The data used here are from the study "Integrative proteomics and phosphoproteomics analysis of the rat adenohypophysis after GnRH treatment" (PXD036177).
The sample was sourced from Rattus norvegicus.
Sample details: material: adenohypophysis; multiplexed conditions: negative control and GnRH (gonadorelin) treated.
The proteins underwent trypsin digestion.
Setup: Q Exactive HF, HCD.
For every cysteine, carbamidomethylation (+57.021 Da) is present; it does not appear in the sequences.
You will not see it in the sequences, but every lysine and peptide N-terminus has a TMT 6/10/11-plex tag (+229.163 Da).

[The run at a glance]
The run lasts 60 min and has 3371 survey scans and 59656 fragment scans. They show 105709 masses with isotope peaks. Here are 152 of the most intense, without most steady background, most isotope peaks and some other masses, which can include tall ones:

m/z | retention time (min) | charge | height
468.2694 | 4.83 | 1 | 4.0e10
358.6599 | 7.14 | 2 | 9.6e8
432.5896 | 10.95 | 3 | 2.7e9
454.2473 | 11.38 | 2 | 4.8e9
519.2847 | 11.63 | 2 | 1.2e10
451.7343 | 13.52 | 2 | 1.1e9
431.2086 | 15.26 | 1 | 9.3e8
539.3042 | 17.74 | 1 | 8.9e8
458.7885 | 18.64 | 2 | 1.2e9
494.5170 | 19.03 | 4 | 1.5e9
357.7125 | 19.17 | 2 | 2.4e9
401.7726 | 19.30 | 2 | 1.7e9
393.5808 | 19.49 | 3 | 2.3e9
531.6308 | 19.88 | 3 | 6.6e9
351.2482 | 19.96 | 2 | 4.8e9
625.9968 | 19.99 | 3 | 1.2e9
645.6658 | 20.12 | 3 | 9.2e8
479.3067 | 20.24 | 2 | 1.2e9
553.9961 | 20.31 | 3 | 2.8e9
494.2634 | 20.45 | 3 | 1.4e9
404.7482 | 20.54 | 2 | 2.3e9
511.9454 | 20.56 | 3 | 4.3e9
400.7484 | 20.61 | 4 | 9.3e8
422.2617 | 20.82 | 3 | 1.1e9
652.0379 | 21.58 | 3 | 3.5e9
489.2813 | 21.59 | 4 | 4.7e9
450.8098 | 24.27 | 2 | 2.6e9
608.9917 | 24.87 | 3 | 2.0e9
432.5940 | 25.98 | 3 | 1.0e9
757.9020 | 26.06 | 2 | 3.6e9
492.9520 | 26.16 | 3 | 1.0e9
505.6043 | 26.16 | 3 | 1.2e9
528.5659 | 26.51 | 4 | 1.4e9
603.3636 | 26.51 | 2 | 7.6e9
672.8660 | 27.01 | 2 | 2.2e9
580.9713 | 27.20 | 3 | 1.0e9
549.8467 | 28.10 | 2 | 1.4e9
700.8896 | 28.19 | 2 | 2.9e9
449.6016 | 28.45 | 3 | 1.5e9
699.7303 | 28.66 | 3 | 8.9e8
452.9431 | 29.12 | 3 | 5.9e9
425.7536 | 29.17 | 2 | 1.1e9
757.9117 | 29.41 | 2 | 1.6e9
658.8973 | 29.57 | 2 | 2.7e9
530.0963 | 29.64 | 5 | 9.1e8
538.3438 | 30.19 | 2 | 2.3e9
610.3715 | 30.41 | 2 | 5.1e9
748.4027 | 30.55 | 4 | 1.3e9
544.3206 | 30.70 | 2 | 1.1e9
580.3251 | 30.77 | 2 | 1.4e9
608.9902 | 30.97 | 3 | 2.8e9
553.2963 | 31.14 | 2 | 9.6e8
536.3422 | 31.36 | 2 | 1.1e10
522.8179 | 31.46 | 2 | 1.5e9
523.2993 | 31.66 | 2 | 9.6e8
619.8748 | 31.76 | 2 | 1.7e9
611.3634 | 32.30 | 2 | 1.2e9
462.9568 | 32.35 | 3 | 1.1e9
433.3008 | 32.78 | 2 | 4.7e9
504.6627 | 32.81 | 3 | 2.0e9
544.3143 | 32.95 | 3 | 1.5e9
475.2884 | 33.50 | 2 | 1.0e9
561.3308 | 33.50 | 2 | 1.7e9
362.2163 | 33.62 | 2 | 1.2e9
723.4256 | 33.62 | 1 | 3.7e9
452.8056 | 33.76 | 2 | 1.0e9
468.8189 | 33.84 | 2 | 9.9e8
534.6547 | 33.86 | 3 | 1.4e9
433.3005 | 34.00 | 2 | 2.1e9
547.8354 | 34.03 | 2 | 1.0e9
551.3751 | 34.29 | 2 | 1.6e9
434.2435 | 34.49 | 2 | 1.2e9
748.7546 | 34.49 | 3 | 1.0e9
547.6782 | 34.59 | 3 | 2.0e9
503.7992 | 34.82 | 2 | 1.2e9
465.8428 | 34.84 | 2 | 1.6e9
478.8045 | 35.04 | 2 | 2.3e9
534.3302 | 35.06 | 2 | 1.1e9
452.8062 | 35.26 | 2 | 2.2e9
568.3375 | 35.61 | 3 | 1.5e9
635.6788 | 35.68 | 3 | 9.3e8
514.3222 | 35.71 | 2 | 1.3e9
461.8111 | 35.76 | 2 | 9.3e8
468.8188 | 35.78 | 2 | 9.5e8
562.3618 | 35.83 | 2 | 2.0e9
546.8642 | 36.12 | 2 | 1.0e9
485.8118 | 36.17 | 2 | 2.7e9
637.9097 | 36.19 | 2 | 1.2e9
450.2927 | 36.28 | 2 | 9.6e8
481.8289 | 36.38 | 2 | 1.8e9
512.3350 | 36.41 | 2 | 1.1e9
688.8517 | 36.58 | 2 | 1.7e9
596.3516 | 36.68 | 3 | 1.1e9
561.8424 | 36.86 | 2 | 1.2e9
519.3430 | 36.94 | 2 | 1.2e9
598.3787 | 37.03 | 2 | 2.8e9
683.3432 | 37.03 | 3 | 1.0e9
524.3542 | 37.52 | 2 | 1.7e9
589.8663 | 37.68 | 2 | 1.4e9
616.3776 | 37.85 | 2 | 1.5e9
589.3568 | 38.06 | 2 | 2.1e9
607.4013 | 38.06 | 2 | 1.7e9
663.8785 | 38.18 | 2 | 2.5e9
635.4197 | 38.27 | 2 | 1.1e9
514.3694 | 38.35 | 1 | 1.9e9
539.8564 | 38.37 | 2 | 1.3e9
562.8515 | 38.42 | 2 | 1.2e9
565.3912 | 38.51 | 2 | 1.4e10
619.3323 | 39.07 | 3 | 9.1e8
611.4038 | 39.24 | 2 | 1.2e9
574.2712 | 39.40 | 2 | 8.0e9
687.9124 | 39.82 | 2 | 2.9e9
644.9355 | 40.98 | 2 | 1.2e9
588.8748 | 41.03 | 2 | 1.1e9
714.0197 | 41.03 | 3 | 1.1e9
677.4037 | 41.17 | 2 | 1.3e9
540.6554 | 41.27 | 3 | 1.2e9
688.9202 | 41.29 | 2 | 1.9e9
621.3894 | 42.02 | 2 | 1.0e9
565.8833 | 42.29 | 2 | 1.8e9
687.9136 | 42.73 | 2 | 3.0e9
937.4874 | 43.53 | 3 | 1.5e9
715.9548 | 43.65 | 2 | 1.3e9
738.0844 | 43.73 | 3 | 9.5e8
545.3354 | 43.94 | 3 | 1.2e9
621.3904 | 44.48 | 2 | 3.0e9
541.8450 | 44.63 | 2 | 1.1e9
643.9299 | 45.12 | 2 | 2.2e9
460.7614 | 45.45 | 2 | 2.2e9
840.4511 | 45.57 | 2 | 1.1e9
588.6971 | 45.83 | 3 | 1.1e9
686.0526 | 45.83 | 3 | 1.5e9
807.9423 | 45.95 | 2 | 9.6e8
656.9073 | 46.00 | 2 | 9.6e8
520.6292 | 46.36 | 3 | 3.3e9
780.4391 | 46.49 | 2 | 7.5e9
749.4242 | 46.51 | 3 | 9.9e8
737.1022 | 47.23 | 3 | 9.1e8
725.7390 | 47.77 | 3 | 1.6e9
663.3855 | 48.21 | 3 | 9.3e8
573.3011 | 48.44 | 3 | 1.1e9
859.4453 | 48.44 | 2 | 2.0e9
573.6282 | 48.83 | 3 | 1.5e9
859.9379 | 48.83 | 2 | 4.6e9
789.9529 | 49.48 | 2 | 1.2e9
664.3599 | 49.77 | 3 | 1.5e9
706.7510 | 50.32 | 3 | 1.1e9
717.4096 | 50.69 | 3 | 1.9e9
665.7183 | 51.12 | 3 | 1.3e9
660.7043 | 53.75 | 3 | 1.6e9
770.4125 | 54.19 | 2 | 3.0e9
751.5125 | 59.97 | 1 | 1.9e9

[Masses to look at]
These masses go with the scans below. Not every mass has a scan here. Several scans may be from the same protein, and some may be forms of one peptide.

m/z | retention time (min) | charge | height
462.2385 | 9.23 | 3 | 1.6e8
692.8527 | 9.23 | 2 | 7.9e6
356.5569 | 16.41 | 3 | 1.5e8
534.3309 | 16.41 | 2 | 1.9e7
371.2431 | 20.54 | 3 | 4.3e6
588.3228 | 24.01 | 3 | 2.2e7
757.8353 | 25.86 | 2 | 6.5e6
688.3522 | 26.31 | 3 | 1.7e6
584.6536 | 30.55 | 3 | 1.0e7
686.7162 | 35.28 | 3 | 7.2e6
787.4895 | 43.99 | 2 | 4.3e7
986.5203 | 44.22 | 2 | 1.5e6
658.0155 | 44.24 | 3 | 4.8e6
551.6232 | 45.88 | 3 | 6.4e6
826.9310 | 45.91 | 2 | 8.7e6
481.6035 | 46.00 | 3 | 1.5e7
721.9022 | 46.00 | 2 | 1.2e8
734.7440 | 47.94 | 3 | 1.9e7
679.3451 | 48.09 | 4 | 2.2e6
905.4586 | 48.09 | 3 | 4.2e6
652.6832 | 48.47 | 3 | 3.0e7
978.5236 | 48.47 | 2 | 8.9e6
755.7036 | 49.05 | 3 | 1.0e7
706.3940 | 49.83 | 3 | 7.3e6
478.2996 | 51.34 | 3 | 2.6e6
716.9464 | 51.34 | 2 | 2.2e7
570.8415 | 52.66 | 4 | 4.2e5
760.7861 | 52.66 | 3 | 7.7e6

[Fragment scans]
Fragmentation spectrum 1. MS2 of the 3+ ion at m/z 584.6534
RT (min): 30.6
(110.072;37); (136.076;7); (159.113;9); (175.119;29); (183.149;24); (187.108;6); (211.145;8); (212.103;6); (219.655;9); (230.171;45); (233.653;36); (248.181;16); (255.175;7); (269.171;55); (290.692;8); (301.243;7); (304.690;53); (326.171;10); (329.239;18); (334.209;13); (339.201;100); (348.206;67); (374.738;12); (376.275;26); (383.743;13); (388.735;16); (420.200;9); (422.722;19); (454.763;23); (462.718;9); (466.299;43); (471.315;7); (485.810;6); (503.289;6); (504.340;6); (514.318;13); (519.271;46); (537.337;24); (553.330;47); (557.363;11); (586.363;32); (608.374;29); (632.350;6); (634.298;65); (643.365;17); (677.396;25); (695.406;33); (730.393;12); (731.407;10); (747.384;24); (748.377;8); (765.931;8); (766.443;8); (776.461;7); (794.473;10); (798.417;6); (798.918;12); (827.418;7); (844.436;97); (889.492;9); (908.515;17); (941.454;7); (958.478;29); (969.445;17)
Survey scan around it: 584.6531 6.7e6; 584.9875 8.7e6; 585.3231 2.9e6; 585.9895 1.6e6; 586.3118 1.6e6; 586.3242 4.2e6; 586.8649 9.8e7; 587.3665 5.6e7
Peptide matches:
#1 VHAASVNPIDVNMR (very strong)
Assigned peaks: y1 (175.119), y3 (420.200), y4 (519.271), y5 (634.298), y6 (747.384), y7 (844.436), y7++ (422.722), y8 (958.478), b1 (329.239), b2 (466.299), b2++ (233.653), b3 (537.337), b3++ (269.171), b4 (608.374), b4++ (304.690), b5 (695.406), b5++ (348.206), b6 (794.473), b7 (908.515), b7++ (454.763), b8++ (503.289), y8-NH3 (941.454), b5-H2O (677.396), b5-H2O++ (339.201), b6-H2O (776.461), b6-H2O++ (388.735), a1 (301.243), internal SV-CO (159.113), internal PI-CO (183.149), internal SV (187.108), internal PI (211.145), internal NP (212.103), internal PID (326.171), imm H (110.072), whole tag (230.171)

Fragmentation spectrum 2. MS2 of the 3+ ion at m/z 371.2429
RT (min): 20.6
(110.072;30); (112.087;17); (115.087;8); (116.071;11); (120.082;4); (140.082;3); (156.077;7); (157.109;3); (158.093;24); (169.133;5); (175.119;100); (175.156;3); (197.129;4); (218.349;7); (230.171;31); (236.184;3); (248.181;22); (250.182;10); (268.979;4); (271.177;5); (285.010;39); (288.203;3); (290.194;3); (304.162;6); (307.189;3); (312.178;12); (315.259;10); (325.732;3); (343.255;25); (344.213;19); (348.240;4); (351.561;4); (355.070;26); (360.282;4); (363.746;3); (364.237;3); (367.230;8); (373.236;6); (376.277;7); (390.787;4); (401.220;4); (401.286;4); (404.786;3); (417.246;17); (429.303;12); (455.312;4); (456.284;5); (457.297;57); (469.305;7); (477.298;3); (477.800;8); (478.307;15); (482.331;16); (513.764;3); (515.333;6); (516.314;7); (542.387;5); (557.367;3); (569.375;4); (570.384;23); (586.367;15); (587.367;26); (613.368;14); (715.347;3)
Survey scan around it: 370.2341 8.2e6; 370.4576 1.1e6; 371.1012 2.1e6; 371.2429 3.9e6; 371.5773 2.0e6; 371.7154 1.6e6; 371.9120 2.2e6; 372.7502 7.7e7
Peptide matches:
#1 IRPVIER (very strong)
Assigned peaks: y1 (175.119), y2 (304.162), y3 (417.246), y4 (516.314), y5 (613.368), y5++ (307.189), b1 (343.255), b2++ (250.182), b4++ (348.240), b5++ (404.786), b6++ (469.305), y1-H2O (157.109), y1-NH3 (158.093), b2-NH3 (482.331), b3-NH3++ (290.194), a1 (315.259), imm R-NH3 (112.087), whole tag (230.171)

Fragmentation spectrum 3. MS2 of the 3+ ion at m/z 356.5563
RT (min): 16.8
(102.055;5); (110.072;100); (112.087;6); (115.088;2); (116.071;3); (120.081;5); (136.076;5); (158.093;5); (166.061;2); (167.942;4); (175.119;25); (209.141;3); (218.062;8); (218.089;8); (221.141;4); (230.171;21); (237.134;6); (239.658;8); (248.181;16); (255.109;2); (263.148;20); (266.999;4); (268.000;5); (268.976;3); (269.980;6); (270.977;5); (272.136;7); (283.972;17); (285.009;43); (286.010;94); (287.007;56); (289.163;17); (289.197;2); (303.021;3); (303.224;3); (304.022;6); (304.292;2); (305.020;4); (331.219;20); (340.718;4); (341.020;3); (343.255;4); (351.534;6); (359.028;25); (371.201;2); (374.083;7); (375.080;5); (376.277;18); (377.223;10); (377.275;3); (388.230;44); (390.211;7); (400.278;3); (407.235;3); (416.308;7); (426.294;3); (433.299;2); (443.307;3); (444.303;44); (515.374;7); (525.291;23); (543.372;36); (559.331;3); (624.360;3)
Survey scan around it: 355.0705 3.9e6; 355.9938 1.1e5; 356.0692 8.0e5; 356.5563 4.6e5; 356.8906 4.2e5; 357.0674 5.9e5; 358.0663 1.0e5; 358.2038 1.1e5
Peptide matches:
#1 TLVHVNR (very strong)
Assigned peaks: y1 (175.119), y2 (289.163), y3 (388.230), y4 (525.291), y4++ (263.148), y5 (624.360), b1 (331.219), b2 (444.303), b3 (543.372), b4++ (340.718), y1-NH3 (158.093), y2-NH3 (272.136), y3-NH3 (371.201), b2-H2O (426.294), a1 (303.224), a2 (416.308), a3 (515.374), internal VH-CO (209.141), internal VH (237.134), imm H (110.072), imm R-NH3 (112.087), whole tag (230.171)

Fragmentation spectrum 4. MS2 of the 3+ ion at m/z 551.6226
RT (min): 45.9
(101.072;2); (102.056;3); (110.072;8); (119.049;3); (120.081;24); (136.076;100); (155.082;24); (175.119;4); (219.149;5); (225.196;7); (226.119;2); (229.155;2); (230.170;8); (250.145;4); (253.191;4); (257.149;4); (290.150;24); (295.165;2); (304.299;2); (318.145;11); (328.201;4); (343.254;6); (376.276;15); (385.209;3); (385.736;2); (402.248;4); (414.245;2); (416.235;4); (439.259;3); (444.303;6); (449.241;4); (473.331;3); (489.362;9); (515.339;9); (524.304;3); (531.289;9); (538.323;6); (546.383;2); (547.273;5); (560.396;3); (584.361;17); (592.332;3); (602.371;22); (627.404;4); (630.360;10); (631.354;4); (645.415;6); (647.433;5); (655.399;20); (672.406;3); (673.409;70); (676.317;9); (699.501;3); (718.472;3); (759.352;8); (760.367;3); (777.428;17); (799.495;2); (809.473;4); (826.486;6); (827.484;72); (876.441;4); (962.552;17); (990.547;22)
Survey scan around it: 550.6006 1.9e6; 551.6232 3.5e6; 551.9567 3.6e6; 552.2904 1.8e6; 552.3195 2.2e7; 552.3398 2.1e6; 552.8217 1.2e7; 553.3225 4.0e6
Peptide matches:
#1 GEMETVFVENLR (strong)
Assigned peaks: y1 (175.119), y3 (402.248), y4 (531.289), y5 (630.360), y6 (777.428), b2 (416.235), b3 (547.273), b4 (676.317), b6 (876.441), b5-H2O (759.352), imm E (102.056), imm F (120.081), whole tag (230.170)

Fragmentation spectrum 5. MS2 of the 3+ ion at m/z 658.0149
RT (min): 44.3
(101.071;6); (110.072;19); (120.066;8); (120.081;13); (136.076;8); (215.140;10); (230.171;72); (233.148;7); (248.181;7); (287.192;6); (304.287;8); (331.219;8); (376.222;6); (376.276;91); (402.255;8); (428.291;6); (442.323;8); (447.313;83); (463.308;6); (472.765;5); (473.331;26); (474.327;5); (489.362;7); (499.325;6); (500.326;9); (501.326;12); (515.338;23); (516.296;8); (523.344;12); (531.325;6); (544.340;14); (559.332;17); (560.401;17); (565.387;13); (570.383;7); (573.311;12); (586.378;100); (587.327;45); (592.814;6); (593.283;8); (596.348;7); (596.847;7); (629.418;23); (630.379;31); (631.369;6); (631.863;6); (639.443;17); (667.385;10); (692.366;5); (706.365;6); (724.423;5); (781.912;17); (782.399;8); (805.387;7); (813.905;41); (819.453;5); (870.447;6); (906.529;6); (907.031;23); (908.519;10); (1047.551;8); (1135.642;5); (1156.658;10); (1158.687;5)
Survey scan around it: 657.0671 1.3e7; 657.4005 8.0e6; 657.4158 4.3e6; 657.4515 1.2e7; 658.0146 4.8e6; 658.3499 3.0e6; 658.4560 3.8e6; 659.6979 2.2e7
Peptide matches:
#1 SM[Oxidation]ELLVEHQAQDILT (strong)
Assigned peaks: y1 (120.066), y2 (233.148), b3 (593.283), b4 (706.365), b5 (819.453), b7 (1047.551), b8++ (592.814), b10++ (692.366), b12++ (813.905), b13++ (870.447), y2-H2O (215.140), b12-NH3++ (805.387), imm Q (101.071), imm H (110.072), whole tag (230.171)

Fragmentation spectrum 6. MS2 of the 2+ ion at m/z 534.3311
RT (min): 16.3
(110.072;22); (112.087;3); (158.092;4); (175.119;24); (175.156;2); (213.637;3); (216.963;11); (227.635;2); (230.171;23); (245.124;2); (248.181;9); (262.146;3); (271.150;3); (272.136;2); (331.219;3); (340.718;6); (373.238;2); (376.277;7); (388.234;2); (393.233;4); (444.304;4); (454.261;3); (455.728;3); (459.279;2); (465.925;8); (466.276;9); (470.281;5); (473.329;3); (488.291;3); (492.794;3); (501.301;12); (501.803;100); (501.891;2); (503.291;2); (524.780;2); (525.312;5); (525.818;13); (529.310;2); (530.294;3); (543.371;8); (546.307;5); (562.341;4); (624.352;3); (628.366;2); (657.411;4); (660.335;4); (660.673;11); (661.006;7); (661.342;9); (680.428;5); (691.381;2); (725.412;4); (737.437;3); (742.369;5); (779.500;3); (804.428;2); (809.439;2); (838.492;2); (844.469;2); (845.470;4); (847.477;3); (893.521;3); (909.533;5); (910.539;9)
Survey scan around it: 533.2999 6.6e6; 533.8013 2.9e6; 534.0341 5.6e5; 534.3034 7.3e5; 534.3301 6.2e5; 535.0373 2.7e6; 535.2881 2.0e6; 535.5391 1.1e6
The same neutral mass as scan 3, at another charge and at about the same time. The peaks in common include scan 3's b1, b2, b3, b4++, y1, y3 and y5.
Peptide matches:
#1 TLVHVNR (very strong)
Assigned peaks: y1 (175.119), y3 (388.234), y5 (624.352), y6 (737.437), b1 (331.219), b2 (444.304), b3 (543.371), b4 (680.428), b4++ (340.718), b5 (779.500), y1-NH3 (158.092), y2-H2O (271.150), y2-NH3 (272.136), prec-NH3++ (525.818), imm H (110.072), imm R-NH3 (112.087), whole tag (230.171)

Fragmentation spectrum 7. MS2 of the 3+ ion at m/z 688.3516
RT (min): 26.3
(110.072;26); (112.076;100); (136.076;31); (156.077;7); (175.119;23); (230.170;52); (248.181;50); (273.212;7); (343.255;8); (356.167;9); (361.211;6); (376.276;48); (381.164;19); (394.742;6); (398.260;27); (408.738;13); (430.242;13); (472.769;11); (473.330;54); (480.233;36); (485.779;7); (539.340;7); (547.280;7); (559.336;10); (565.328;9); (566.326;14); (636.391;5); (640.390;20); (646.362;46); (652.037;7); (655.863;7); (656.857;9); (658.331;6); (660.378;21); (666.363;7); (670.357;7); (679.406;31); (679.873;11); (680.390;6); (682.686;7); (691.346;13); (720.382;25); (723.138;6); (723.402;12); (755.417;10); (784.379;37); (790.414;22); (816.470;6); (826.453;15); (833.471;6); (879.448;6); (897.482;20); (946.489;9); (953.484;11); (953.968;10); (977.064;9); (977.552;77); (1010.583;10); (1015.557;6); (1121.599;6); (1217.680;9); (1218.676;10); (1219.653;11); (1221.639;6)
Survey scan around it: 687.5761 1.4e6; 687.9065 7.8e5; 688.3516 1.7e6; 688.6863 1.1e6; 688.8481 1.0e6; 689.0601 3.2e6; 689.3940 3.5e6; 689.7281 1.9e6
Peptide matches:
#1 SSEGTVYNDGTSYPK (strong)
Assigned peaks: y1 (376.276), y2 (473.330), y3 (636.391), b5 (691.346), b6 (790.414), b7 (953.484), imm Y (136.076), whole tag (230.170)

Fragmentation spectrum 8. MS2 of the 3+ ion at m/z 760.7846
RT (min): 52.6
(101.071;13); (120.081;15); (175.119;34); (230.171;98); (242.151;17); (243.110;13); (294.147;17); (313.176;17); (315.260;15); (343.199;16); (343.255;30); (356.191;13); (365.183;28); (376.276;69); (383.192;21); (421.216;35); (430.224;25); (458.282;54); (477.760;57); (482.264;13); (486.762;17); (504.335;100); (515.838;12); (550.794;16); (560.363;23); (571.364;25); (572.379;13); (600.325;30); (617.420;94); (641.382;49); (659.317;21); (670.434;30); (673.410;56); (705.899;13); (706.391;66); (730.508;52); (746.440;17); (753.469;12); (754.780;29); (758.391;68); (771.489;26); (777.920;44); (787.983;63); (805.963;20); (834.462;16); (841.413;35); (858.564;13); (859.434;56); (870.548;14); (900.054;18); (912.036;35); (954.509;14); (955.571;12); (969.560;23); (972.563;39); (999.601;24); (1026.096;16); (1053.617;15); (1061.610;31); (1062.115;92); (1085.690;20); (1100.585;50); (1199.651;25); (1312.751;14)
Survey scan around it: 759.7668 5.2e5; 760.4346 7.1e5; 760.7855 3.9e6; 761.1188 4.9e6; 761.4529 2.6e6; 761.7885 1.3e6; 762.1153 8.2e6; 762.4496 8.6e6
Peptide matches:
#1 LDLVTVEAFKPIFSSR (very strong)
Assigned peaks: y1 (175.119), y6 (706.391), y9++ (641.382), y10++ (705.899), y12++ (805.963), y14++ (912.036), y15++ (969.560), b1 (343.255), b2 (458.282), b3 (571.364), b4 (670.434), b5 (771.489), b6 (870.548), b7 (999.601), b10++ (787.983), b15++ (1053.617), y11-H2O++ (746.440), b5-H2O (753.469), a1 (315.260), prec-H2O+++ (754.780), imm F (120.081), whole tag (230.171)

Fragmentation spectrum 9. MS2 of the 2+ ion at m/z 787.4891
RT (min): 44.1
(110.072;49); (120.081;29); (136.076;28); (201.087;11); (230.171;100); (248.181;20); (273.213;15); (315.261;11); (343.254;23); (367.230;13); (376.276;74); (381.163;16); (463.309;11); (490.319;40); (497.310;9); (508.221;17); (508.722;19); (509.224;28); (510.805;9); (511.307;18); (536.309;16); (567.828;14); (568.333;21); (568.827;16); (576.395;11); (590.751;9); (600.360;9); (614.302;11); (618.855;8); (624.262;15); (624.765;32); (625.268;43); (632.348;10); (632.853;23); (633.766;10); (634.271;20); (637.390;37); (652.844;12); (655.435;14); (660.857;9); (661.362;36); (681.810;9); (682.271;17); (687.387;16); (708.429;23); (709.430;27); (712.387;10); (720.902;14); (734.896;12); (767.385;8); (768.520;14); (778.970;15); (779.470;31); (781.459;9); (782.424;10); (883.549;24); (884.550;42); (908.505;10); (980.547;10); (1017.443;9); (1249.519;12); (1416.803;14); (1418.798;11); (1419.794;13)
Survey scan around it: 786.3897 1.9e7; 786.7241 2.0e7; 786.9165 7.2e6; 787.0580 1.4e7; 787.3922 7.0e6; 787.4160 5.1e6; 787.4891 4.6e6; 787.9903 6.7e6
Peptide matches:
#1 LNLNNTVLSK (very weak)
Assigned peaks: y1 (376.276), y2 (463.309), y3 (576.395), b1 (343.254), a1 (315.261), prec-NH3++ (778.970), whole tag (230.171)

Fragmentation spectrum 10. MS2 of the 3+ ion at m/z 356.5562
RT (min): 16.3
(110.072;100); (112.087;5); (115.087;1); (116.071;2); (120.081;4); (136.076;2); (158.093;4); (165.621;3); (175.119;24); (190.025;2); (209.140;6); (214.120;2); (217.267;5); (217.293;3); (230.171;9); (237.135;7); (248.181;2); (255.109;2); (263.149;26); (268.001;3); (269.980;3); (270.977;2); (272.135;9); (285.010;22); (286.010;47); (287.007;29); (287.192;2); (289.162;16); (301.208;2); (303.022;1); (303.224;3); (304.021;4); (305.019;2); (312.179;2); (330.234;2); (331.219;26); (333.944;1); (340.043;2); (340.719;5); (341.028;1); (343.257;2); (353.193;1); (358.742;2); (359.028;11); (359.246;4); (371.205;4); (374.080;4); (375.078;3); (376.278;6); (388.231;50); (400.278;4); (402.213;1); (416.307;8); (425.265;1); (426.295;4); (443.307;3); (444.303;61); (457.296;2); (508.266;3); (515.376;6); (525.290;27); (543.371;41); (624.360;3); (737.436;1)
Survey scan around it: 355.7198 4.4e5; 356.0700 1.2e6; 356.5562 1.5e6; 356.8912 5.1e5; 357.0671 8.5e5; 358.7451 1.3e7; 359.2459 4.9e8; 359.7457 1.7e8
The same precursor as scan 3. Shared peaks include that scan's b3, b4++, y1, y2, y3, y4, y4++ and y5.
Peptide matches:
#1 TLVHVNR (very strong)
Assigned peaks: y1 (175.119), y2 (289.162), y3 (388.231), y4 (525.290), y4++ (263.149), y5 (624.360), y6 (737.436), b1 (331.219), b2 (444.303), b3 (543.371), b4++ (340.719), y1-NH3 (158.093), y2-NH3 (272.135), y3-NH3 (371.205), y4-NH3 (508.266), b2-H2O (426.295), a1 (303.224), a2 (416.307), a3 (515.376), internal VH-CO (209.140), internal VN (214.120), internal VH (237.135), imm H (110.072), imm R-NH3 (112.087), whole tag (230.171)

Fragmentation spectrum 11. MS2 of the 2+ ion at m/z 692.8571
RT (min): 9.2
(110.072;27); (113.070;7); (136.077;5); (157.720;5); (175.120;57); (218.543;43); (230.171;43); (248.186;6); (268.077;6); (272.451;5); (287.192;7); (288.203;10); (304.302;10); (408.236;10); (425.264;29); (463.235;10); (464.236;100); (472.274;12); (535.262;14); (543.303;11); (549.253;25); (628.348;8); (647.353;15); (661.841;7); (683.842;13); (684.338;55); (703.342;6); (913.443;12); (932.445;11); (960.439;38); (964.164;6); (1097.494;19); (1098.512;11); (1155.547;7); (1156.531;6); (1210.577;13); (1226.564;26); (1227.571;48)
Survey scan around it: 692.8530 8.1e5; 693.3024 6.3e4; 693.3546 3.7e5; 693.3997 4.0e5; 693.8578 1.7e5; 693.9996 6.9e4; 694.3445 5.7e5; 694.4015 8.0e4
Peptide matches:
#1 GNAACQEHLR (strong)
Assigned peaks: y1 (175.120), y2 (288.203), y3 (425.264), y7 (913.443), y9 (1098.512), b1 (287.192), b3 (472.274), b4 (543.303), b5 (703.342), b7 (960.439), b8 (1097.494), b8++ (549.253), b9 (1210.577), y3-NH3 (408.236), a7 (932.445), prec-H2O++ (683.842), prec-NH3++ (684.338), imm H (110.072), whole tag (230.171)

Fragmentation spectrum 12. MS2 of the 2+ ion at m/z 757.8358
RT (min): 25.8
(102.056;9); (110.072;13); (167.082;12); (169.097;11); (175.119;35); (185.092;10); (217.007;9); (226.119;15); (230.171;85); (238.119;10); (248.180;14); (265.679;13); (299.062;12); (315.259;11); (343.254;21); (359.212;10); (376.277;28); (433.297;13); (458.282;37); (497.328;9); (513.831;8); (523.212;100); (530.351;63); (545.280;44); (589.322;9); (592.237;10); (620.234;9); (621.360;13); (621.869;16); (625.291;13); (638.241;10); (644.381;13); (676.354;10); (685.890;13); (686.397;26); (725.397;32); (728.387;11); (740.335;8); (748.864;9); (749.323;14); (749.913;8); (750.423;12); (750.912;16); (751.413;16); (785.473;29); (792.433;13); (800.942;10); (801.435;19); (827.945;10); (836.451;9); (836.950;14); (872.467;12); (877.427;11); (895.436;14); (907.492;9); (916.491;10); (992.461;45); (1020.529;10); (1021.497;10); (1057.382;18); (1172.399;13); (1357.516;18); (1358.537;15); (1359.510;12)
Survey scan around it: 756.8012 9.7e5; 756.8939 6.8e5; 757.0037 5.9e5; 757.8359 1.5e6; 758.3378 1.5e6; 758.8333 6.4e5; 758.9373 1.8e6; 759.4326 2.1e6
Peptide matches:
#1 IDMSSNN[Deamidated]GCMR (very strong)
Assigned peaks: y1 (175.119), y4 (523.212), y5 (638.241), y9 (1057.382), y10 (1172.399), b1 (343.254), b2 (458.282), b3 (589.322), b4 (676.354), b6 (877.427), b7 (992.461), a1 (315.259), prec-NH3++ (749.323), whole tag (230.171)

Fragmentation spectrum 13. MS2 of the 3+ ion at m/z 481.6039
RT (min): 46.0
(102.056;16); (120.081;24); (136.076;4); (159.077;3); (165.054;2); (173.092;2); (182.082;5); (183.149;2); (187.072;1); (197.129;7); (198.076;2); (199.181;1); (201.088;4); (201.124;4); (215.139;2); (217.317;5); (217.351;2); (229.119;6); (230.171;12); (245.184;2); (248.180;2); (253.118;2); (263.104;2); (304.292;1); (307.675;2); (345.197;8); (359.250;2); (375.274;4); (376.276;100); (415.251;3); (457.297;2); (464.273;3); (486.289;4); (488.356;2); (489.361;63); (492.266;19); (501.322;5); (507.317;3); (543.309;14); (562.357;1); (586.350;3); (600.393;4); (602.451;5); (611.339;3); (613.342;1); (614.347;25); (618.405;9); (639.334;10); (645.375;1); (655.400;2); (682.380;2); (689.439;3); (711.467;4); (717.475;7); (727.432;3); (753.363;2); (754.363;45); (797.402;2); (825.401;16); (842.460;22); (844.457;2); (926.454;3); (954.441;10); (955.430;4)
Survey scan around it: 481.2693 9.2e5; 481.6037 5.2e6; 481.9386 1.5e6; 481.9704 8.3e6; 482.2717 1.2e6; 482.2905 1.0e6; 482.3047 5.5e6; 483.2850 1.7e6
Peptide matches:
#1 DFFDAEIK (very strong)
Assigned peaks: y1 (376.276), y2 (489.361), y2++ (245.184), y3 (618.405), y4 (689.439), b1 (345.197), b2 (492.266), b3 (639.334), b4 (754.363), b5 (825.401), b6 (954.441), y1-NH3 (359.250), y3-H2O (600.393), a2 (464.273), a3 (611.339), a5 (797.402), internal DA-CO (159.077), internal AE-CO (173.092), internal DA (187.072), internal AE (201.088), internal FD (263.104), imm E (102.056), imm F (120.081), whole tag (230.171)
Probable second peptide in the scan: NAAGALDLLK (3+), giving b2 (415.251), b3 (486.289), b4 (543.309), b5 (614.347), y4 (717.475), b6 (727.432), b7 (842.460)

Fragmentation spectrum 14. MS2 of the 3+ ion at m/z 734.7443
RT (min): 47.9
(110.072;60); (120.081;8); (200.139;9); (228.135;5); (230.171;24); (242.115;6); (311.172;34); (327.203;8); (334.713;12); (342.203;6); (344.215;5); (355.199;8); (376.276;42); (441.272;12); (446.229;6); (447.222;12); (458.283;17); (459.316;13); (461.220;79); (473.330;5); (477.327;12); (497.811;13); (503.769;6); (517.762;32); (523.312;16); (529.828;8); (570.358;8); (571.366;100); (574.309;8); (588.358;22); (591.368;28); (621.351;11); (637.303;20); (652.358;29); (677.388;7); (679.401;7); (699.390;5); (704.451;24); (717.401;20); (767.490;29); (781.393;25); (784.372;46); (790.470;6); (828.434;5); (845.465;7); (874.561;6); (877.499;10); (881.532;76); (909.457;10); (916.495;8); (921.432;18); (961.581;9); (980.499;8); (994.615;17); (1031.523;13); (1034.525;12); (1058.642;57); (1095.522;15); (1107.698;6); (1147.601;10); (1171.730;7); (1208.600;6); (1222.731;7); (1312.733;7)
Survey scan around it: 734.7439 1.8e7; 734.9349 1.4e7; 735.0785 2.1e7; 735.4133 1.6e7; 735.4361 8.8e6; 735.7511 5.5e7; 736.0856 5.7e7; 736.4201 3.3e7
Peptide matches:
#1 EVIPVNILDAQEEM[Oxidation]K (very strong)
Assigned peaks: y1 (376.276), y2 (523.312), y3 (652.358), y4 (781.393), y5 (909.457), y6 (980.499), y7 (1095.522), y8 (1208.600), b2 (458.283), b3 (571.366), b5 (767.490), b6 (881.532), b7 (994.615), b8 (1107.698), b9 (1222.731), y2-CH4SO (459.316), y3-CH4SO (588.358), y4-CH4SO (717.401), y5-H2O++ (446.229), y6-CH4SO (916.495), y7-CH4SO (1031.523), internal PVN (311.172), internal VNI (327.203), internal ILD (342.203), whole tag (230.171)

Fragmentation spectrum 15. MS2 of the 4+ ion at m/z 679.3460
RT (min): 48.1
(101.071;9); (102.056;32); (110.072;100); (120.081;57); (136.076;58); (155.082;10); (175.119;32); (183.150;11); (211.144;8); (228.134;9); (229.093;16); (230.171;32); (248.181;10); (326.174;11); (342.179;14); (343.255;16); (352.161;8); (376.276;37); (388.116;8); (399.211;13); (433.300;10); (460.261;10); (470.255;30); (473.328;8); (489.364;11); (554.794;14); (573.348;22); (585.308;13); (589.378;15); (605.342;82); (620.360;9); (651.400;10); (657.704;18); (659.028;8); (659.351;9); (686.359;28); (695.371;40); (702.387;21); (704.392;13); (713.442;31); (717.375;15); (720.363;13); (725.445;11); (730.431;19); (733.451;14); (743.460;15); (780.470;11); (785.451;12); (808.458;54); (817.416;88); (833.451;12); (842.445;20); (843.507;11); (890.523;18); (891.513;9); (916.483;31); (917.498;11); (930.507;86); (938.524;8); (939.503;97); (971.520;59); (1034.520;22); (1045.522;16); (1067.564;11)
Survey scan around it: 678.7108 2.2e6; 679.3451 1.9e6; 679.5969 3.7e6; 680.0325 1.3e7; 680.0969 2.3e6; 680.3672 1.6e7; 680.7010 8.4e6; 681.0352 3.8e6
Peptide matches:
#1 ETIEDVEEM[Oxidation]LNNLPGVTSVHSR (very strong)
Assigned peaks: y1 (175.119), y3 (399.211), y5 (585.308), y6 (686.359), y8 (842.445), y9 (939.503), y9++ (470.255), b2 (460.261), b3 (573.348), b4 (702.387), b5 (817.416), b6 (916.483), b7 (1045.522), internal LNN (342.179), imm E (102.056), imm H (110.072), whole tag (230.171)

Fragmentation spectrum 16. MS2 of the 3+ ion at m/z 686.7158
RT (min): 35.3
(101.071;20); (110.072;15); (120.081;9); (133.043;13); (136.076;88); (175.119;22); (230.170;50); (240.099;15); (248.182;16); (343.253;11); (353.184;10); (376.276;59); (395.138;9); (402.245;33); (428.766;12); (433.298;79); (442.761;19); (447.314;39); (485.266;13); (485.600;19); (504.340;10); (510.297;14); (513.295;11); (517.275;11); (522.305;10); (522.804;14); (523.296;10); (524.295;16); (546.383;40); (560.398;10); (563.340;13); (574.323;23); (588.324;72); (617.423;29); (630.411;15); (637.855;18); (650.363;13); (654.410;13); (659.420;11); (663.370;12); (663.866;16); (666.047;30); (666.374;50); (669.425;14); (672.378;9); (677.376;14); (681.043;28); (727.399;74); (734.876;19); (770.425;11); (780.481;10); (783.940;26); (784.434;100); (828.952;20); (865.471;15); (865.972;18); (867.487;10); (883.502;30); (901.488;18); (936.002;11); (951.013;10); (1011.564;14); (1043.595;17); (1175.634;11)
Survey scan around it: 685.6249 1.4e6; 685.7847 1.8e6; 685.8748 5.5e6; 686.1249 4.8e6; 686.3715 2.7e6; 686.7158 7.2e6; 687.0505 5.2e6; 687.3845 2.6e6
Peptide matches:
#1 RIEQQYQVGPLDLNR (very strong)
Assigned peaks: y1 (175.119), y3 (402.245), y4 (517.275), y7 (784.434), y8 (883.502), y9 (1011.564), b5++ (442.761), b6++ (524.295), b7 (1175.634), b7++ (588.324), b8++ (637.855), b9++ (666.374), b12++ (828.952), b5-NH3 (867.487), prec-NH3+++ (681.043), imm Q (101.071), imm Y (136.076), whole tag (230.170)

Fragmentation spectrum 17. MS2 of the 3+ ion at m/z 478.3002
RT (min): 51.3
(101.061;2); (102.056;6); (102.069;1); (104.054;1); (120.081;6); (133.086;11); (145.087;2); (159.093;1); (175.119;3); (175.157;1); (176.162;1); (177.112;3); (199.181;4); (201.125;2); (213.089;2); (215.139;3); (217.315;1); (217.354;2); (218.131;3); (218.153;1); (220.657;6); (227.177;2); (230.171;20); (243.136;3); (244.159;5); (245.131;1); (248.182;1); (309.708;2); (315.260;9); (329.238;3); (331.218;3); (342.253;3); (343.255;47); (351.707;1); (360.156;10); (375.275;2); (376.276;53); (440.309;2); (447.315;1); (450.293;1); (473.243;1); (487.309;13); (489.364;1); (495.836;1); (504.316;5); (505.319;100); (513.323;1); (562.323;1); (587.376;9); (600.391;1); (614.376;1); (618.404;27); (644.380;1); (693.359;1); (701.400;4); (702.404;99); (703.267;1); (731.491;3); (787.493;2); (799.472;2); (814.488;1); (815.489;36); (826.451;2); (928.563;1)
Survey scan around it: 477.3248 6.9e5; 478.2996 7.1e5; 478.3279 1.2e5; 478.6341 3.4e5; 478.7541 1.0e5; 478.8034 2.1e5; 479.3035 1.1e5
Peptide matches:
#1 IPFDLLEK (very strong)
Assigned peaks: y1 (376.276), y2 (505.319), y3 (618.404), y3++ (309.708), y4 (731.491), b1 (343.255), b2 (440.309), b3 (587.376), b4 (702.404), b5 (815.489), b6 (928.563), y2-H2O (487.309), y2-H2O++ (244.159), y3-H2O (600.391), a1 (315.260), a5 (787.493), internal LL-CO (199.181), internal LE-CO (215.139), internal LL (227.177), internal LE (243.136), internal PF (245.131), internal PFD (360.156), internal PFDL (473.243), imm E (102.056), imm F (120.081), whole tag (230.171)

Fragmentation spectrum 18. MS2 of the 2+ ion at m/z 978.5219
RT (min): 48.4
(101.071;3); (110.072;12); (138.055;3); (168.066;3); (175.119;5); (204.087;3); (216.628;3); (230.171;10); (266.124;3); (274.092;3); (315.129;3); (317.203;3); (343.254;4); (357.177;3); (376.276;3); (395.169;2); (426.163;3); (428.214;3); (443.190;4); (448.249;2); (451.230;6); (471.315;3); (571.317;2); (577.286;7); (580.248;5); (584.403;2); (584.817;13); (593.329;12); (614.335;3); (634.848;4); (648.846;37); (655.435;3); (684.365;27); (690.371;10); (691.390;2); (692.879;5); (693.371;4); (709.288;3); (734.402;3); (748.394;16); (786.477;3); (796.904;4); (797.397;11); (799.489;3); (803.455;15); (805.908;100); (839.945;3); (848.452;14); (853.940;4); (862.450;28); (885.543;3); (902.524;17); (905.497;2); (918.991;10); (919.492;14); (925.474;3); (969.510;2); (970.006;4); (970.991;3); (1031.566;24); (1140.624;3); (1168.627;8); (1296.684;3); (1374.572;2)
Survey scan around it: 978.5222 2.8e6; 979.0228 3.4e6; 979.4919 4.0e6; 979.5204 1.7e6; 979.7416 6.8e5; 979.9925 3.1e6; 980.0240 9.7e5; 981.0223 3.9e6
Compared with scan 5, the neutral mass is about 15.99 Da lighter. Shifted by that mass, divided by the ion's charge: that scan's b3 to 577.286, b4 to 690.371, b5 to 803.455, b7 to 1031.566, b8++ to 584.817.
Peptide matches:
#1 SMELLVEHQAQDILT (very strong)
Assigned peaks: y8 (925.474), b1 (317.203), b3 (577.286), b4 (690.371), b5 (803.455), b6 (902.524), b7 (1031.566), b8 (1168.627), b8++ (584.817), b9 (1296.684), b9++ (648.846), b10++ (684.365), b11++ (748.394), b12++ (805.908), b13++ (862.450), b14++ (918.991), b12-H2O++ (796.904), b12-NH3++ (797.397), b13-NH3++ (853.940), a8 (1140.624), prec-H2O++ (969.510), prec-NH3++ (970.006), internal HQ (266.124), internal AQD (315.129), internal QDI (357.177), internal EHQ (395.169), internal AQDI (428.214), internal QAQD (443.190), imm Q (101.071), imm H (110.072), whole tag (230.171), b14++ 13C (919.492)
Probable second peptide in the scan: LQLAMVCYSPDFER (2+), giving y1 (175.119), y3 (451.230), b2 (471.315), b4 (655.435), b5 (786.477), b6 (885.543)

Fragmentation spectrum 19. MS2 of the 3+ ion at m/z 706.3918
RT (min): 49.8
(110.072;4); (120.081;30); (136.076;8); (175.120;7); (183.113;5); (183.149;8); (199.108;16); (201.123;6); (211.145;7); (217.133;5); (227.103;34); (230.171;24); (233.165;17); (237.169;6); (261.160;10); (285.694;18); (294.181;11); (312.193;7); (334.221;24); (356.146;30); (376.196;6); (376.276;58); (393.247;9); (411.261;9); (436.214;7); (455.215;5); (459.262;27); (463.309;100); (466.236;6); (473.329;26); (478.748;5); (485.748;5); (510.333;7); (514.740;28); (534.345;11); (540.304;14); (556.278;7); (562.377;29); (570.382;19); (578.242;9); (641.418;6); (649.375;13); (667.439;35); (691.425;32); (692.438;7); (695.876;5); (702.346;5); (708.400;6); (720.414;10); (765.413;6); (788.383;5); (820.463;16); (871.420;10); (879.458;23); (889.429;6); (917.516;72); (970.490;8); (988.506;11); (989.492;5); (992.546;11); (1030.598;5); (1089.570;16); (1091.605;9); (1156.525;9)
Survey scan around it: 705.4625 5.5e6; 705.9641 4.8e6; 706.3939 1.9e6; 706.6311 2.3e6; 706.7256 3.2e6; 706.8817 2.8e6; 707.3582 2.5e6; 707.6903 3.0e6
Peptide matches: none found
Several fragments fit a peptide of similar m/z: YFPAGNIVNQGFFEENVPPPK (4+), giving y1 (376.276), y2 (473.329), b2 (540.304), y3 (570.382), b5 (765.413), b6 (879.458), b7 (992.546), b8 (1091.605)

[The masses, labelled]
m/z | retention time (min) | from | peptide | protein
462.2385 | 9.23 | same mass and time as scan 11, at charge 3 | GNAACQEHLR | Eprs1
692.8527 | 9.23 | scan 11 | GNAACQEHLR | Eprs1
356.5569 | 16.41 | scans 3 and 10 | TLVHVNR | Eprs1
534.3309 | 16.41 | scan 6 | TLVHVNR | Eprs1
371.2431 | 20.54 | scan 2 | IRPVIER | Rtn4ip1
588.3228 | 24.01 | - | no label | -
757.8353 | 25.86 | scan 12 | IDMSSNN[Deamidated]GCMR | Eprs1
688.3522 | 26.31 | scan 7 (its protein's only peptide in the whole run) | SSEGTVYNDGTSYPK | Heph (rests on one peptide)
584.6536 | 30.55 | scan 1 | VHAASVNPIDVNMR | Rtn4ip1
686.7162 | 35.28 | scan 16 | RIEQQYQVGPLDLNR | Man2b2
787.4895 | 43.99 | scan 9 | LNLNNTVLSK (only a guess) | Eprs1, if the peptide is right
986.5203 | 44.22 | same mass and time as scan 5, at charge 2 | SM[Oxidation]ELLVEHQAQDILT | Psmd13
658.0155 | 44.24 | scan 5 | SM[Oxidation]ELLVEHQAQDILT | Psmd13
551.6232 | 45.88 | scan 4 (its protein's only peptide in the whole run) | GEMETVFVENLR | Hyi (rests on one peptide)
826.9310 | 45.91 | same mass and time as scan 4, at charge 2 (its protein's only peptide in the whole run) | GEMETVFVENLR | Hyi (rests on one peptide)
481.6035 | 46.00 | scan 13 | DFFDAEIK | Eprs1
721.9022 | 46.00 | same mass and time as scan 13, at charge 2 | DFFDAEIK | Eprs1
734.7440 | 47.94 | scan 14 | EVIPVNILDAQEEM[Oxidation]K | Eprs1
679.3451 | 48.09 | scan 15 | ETIEDVEEM[Oxidation]LNNLPGVTSVHSR | Psmd13
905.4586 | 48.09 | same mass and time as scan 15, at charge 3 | ETIEDVEEM[Oxidation]LNNLPGVTSVHSR | Psmd13
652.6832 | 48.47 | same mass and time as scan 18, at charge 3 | SMELLVEHQAQDILT | Psmd13
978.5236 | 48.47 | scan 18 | SMELLVEHQAQDILT | Psmd13
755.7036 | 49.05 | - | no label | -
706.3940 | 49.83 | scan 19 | no label | -
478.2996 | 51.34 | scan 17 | IPFDLLEK | Gigyf2
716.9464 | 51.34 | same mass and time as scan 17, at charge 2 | IPFDLLEK | Gigyf2
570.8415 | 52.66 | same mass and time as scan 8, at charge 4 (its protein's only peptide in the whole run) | LDLVTVEAFKPIFSSR | Psmg1 (rests on one peptide)
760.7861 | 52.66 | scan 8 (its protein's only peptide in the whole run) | LDLVTVEAFKPIFSSR | Psmg1 (rests on one peptide)

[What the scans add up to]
- Scans 1 and 2: 2 peptides of Reticulon 4 interacting protein 1 (Rtn4ip1, A0ABK0L383). These scans cover residues 91-104 and 375-381 of its 409 residues.
- Scans 3, 6, 10, 11, 12, 13 and 14: 5 peptides of Bifunctional glutamate/proline--tRNA ligase (Eprs1, A0A8I6GJ92). These scans cover residues 130-139, 143-149, 342-352, 521-535 and 1069-1076 of its 1519 residues. Scan 9 may belong here too.
- Scans 5, 15 and 18: 2 peptides of 26S proteasome non-ATPase regulatory subunit 13 (Psmd13, B0BN93). These scans cover residues 133-154 and 362-376 of its 376 residues.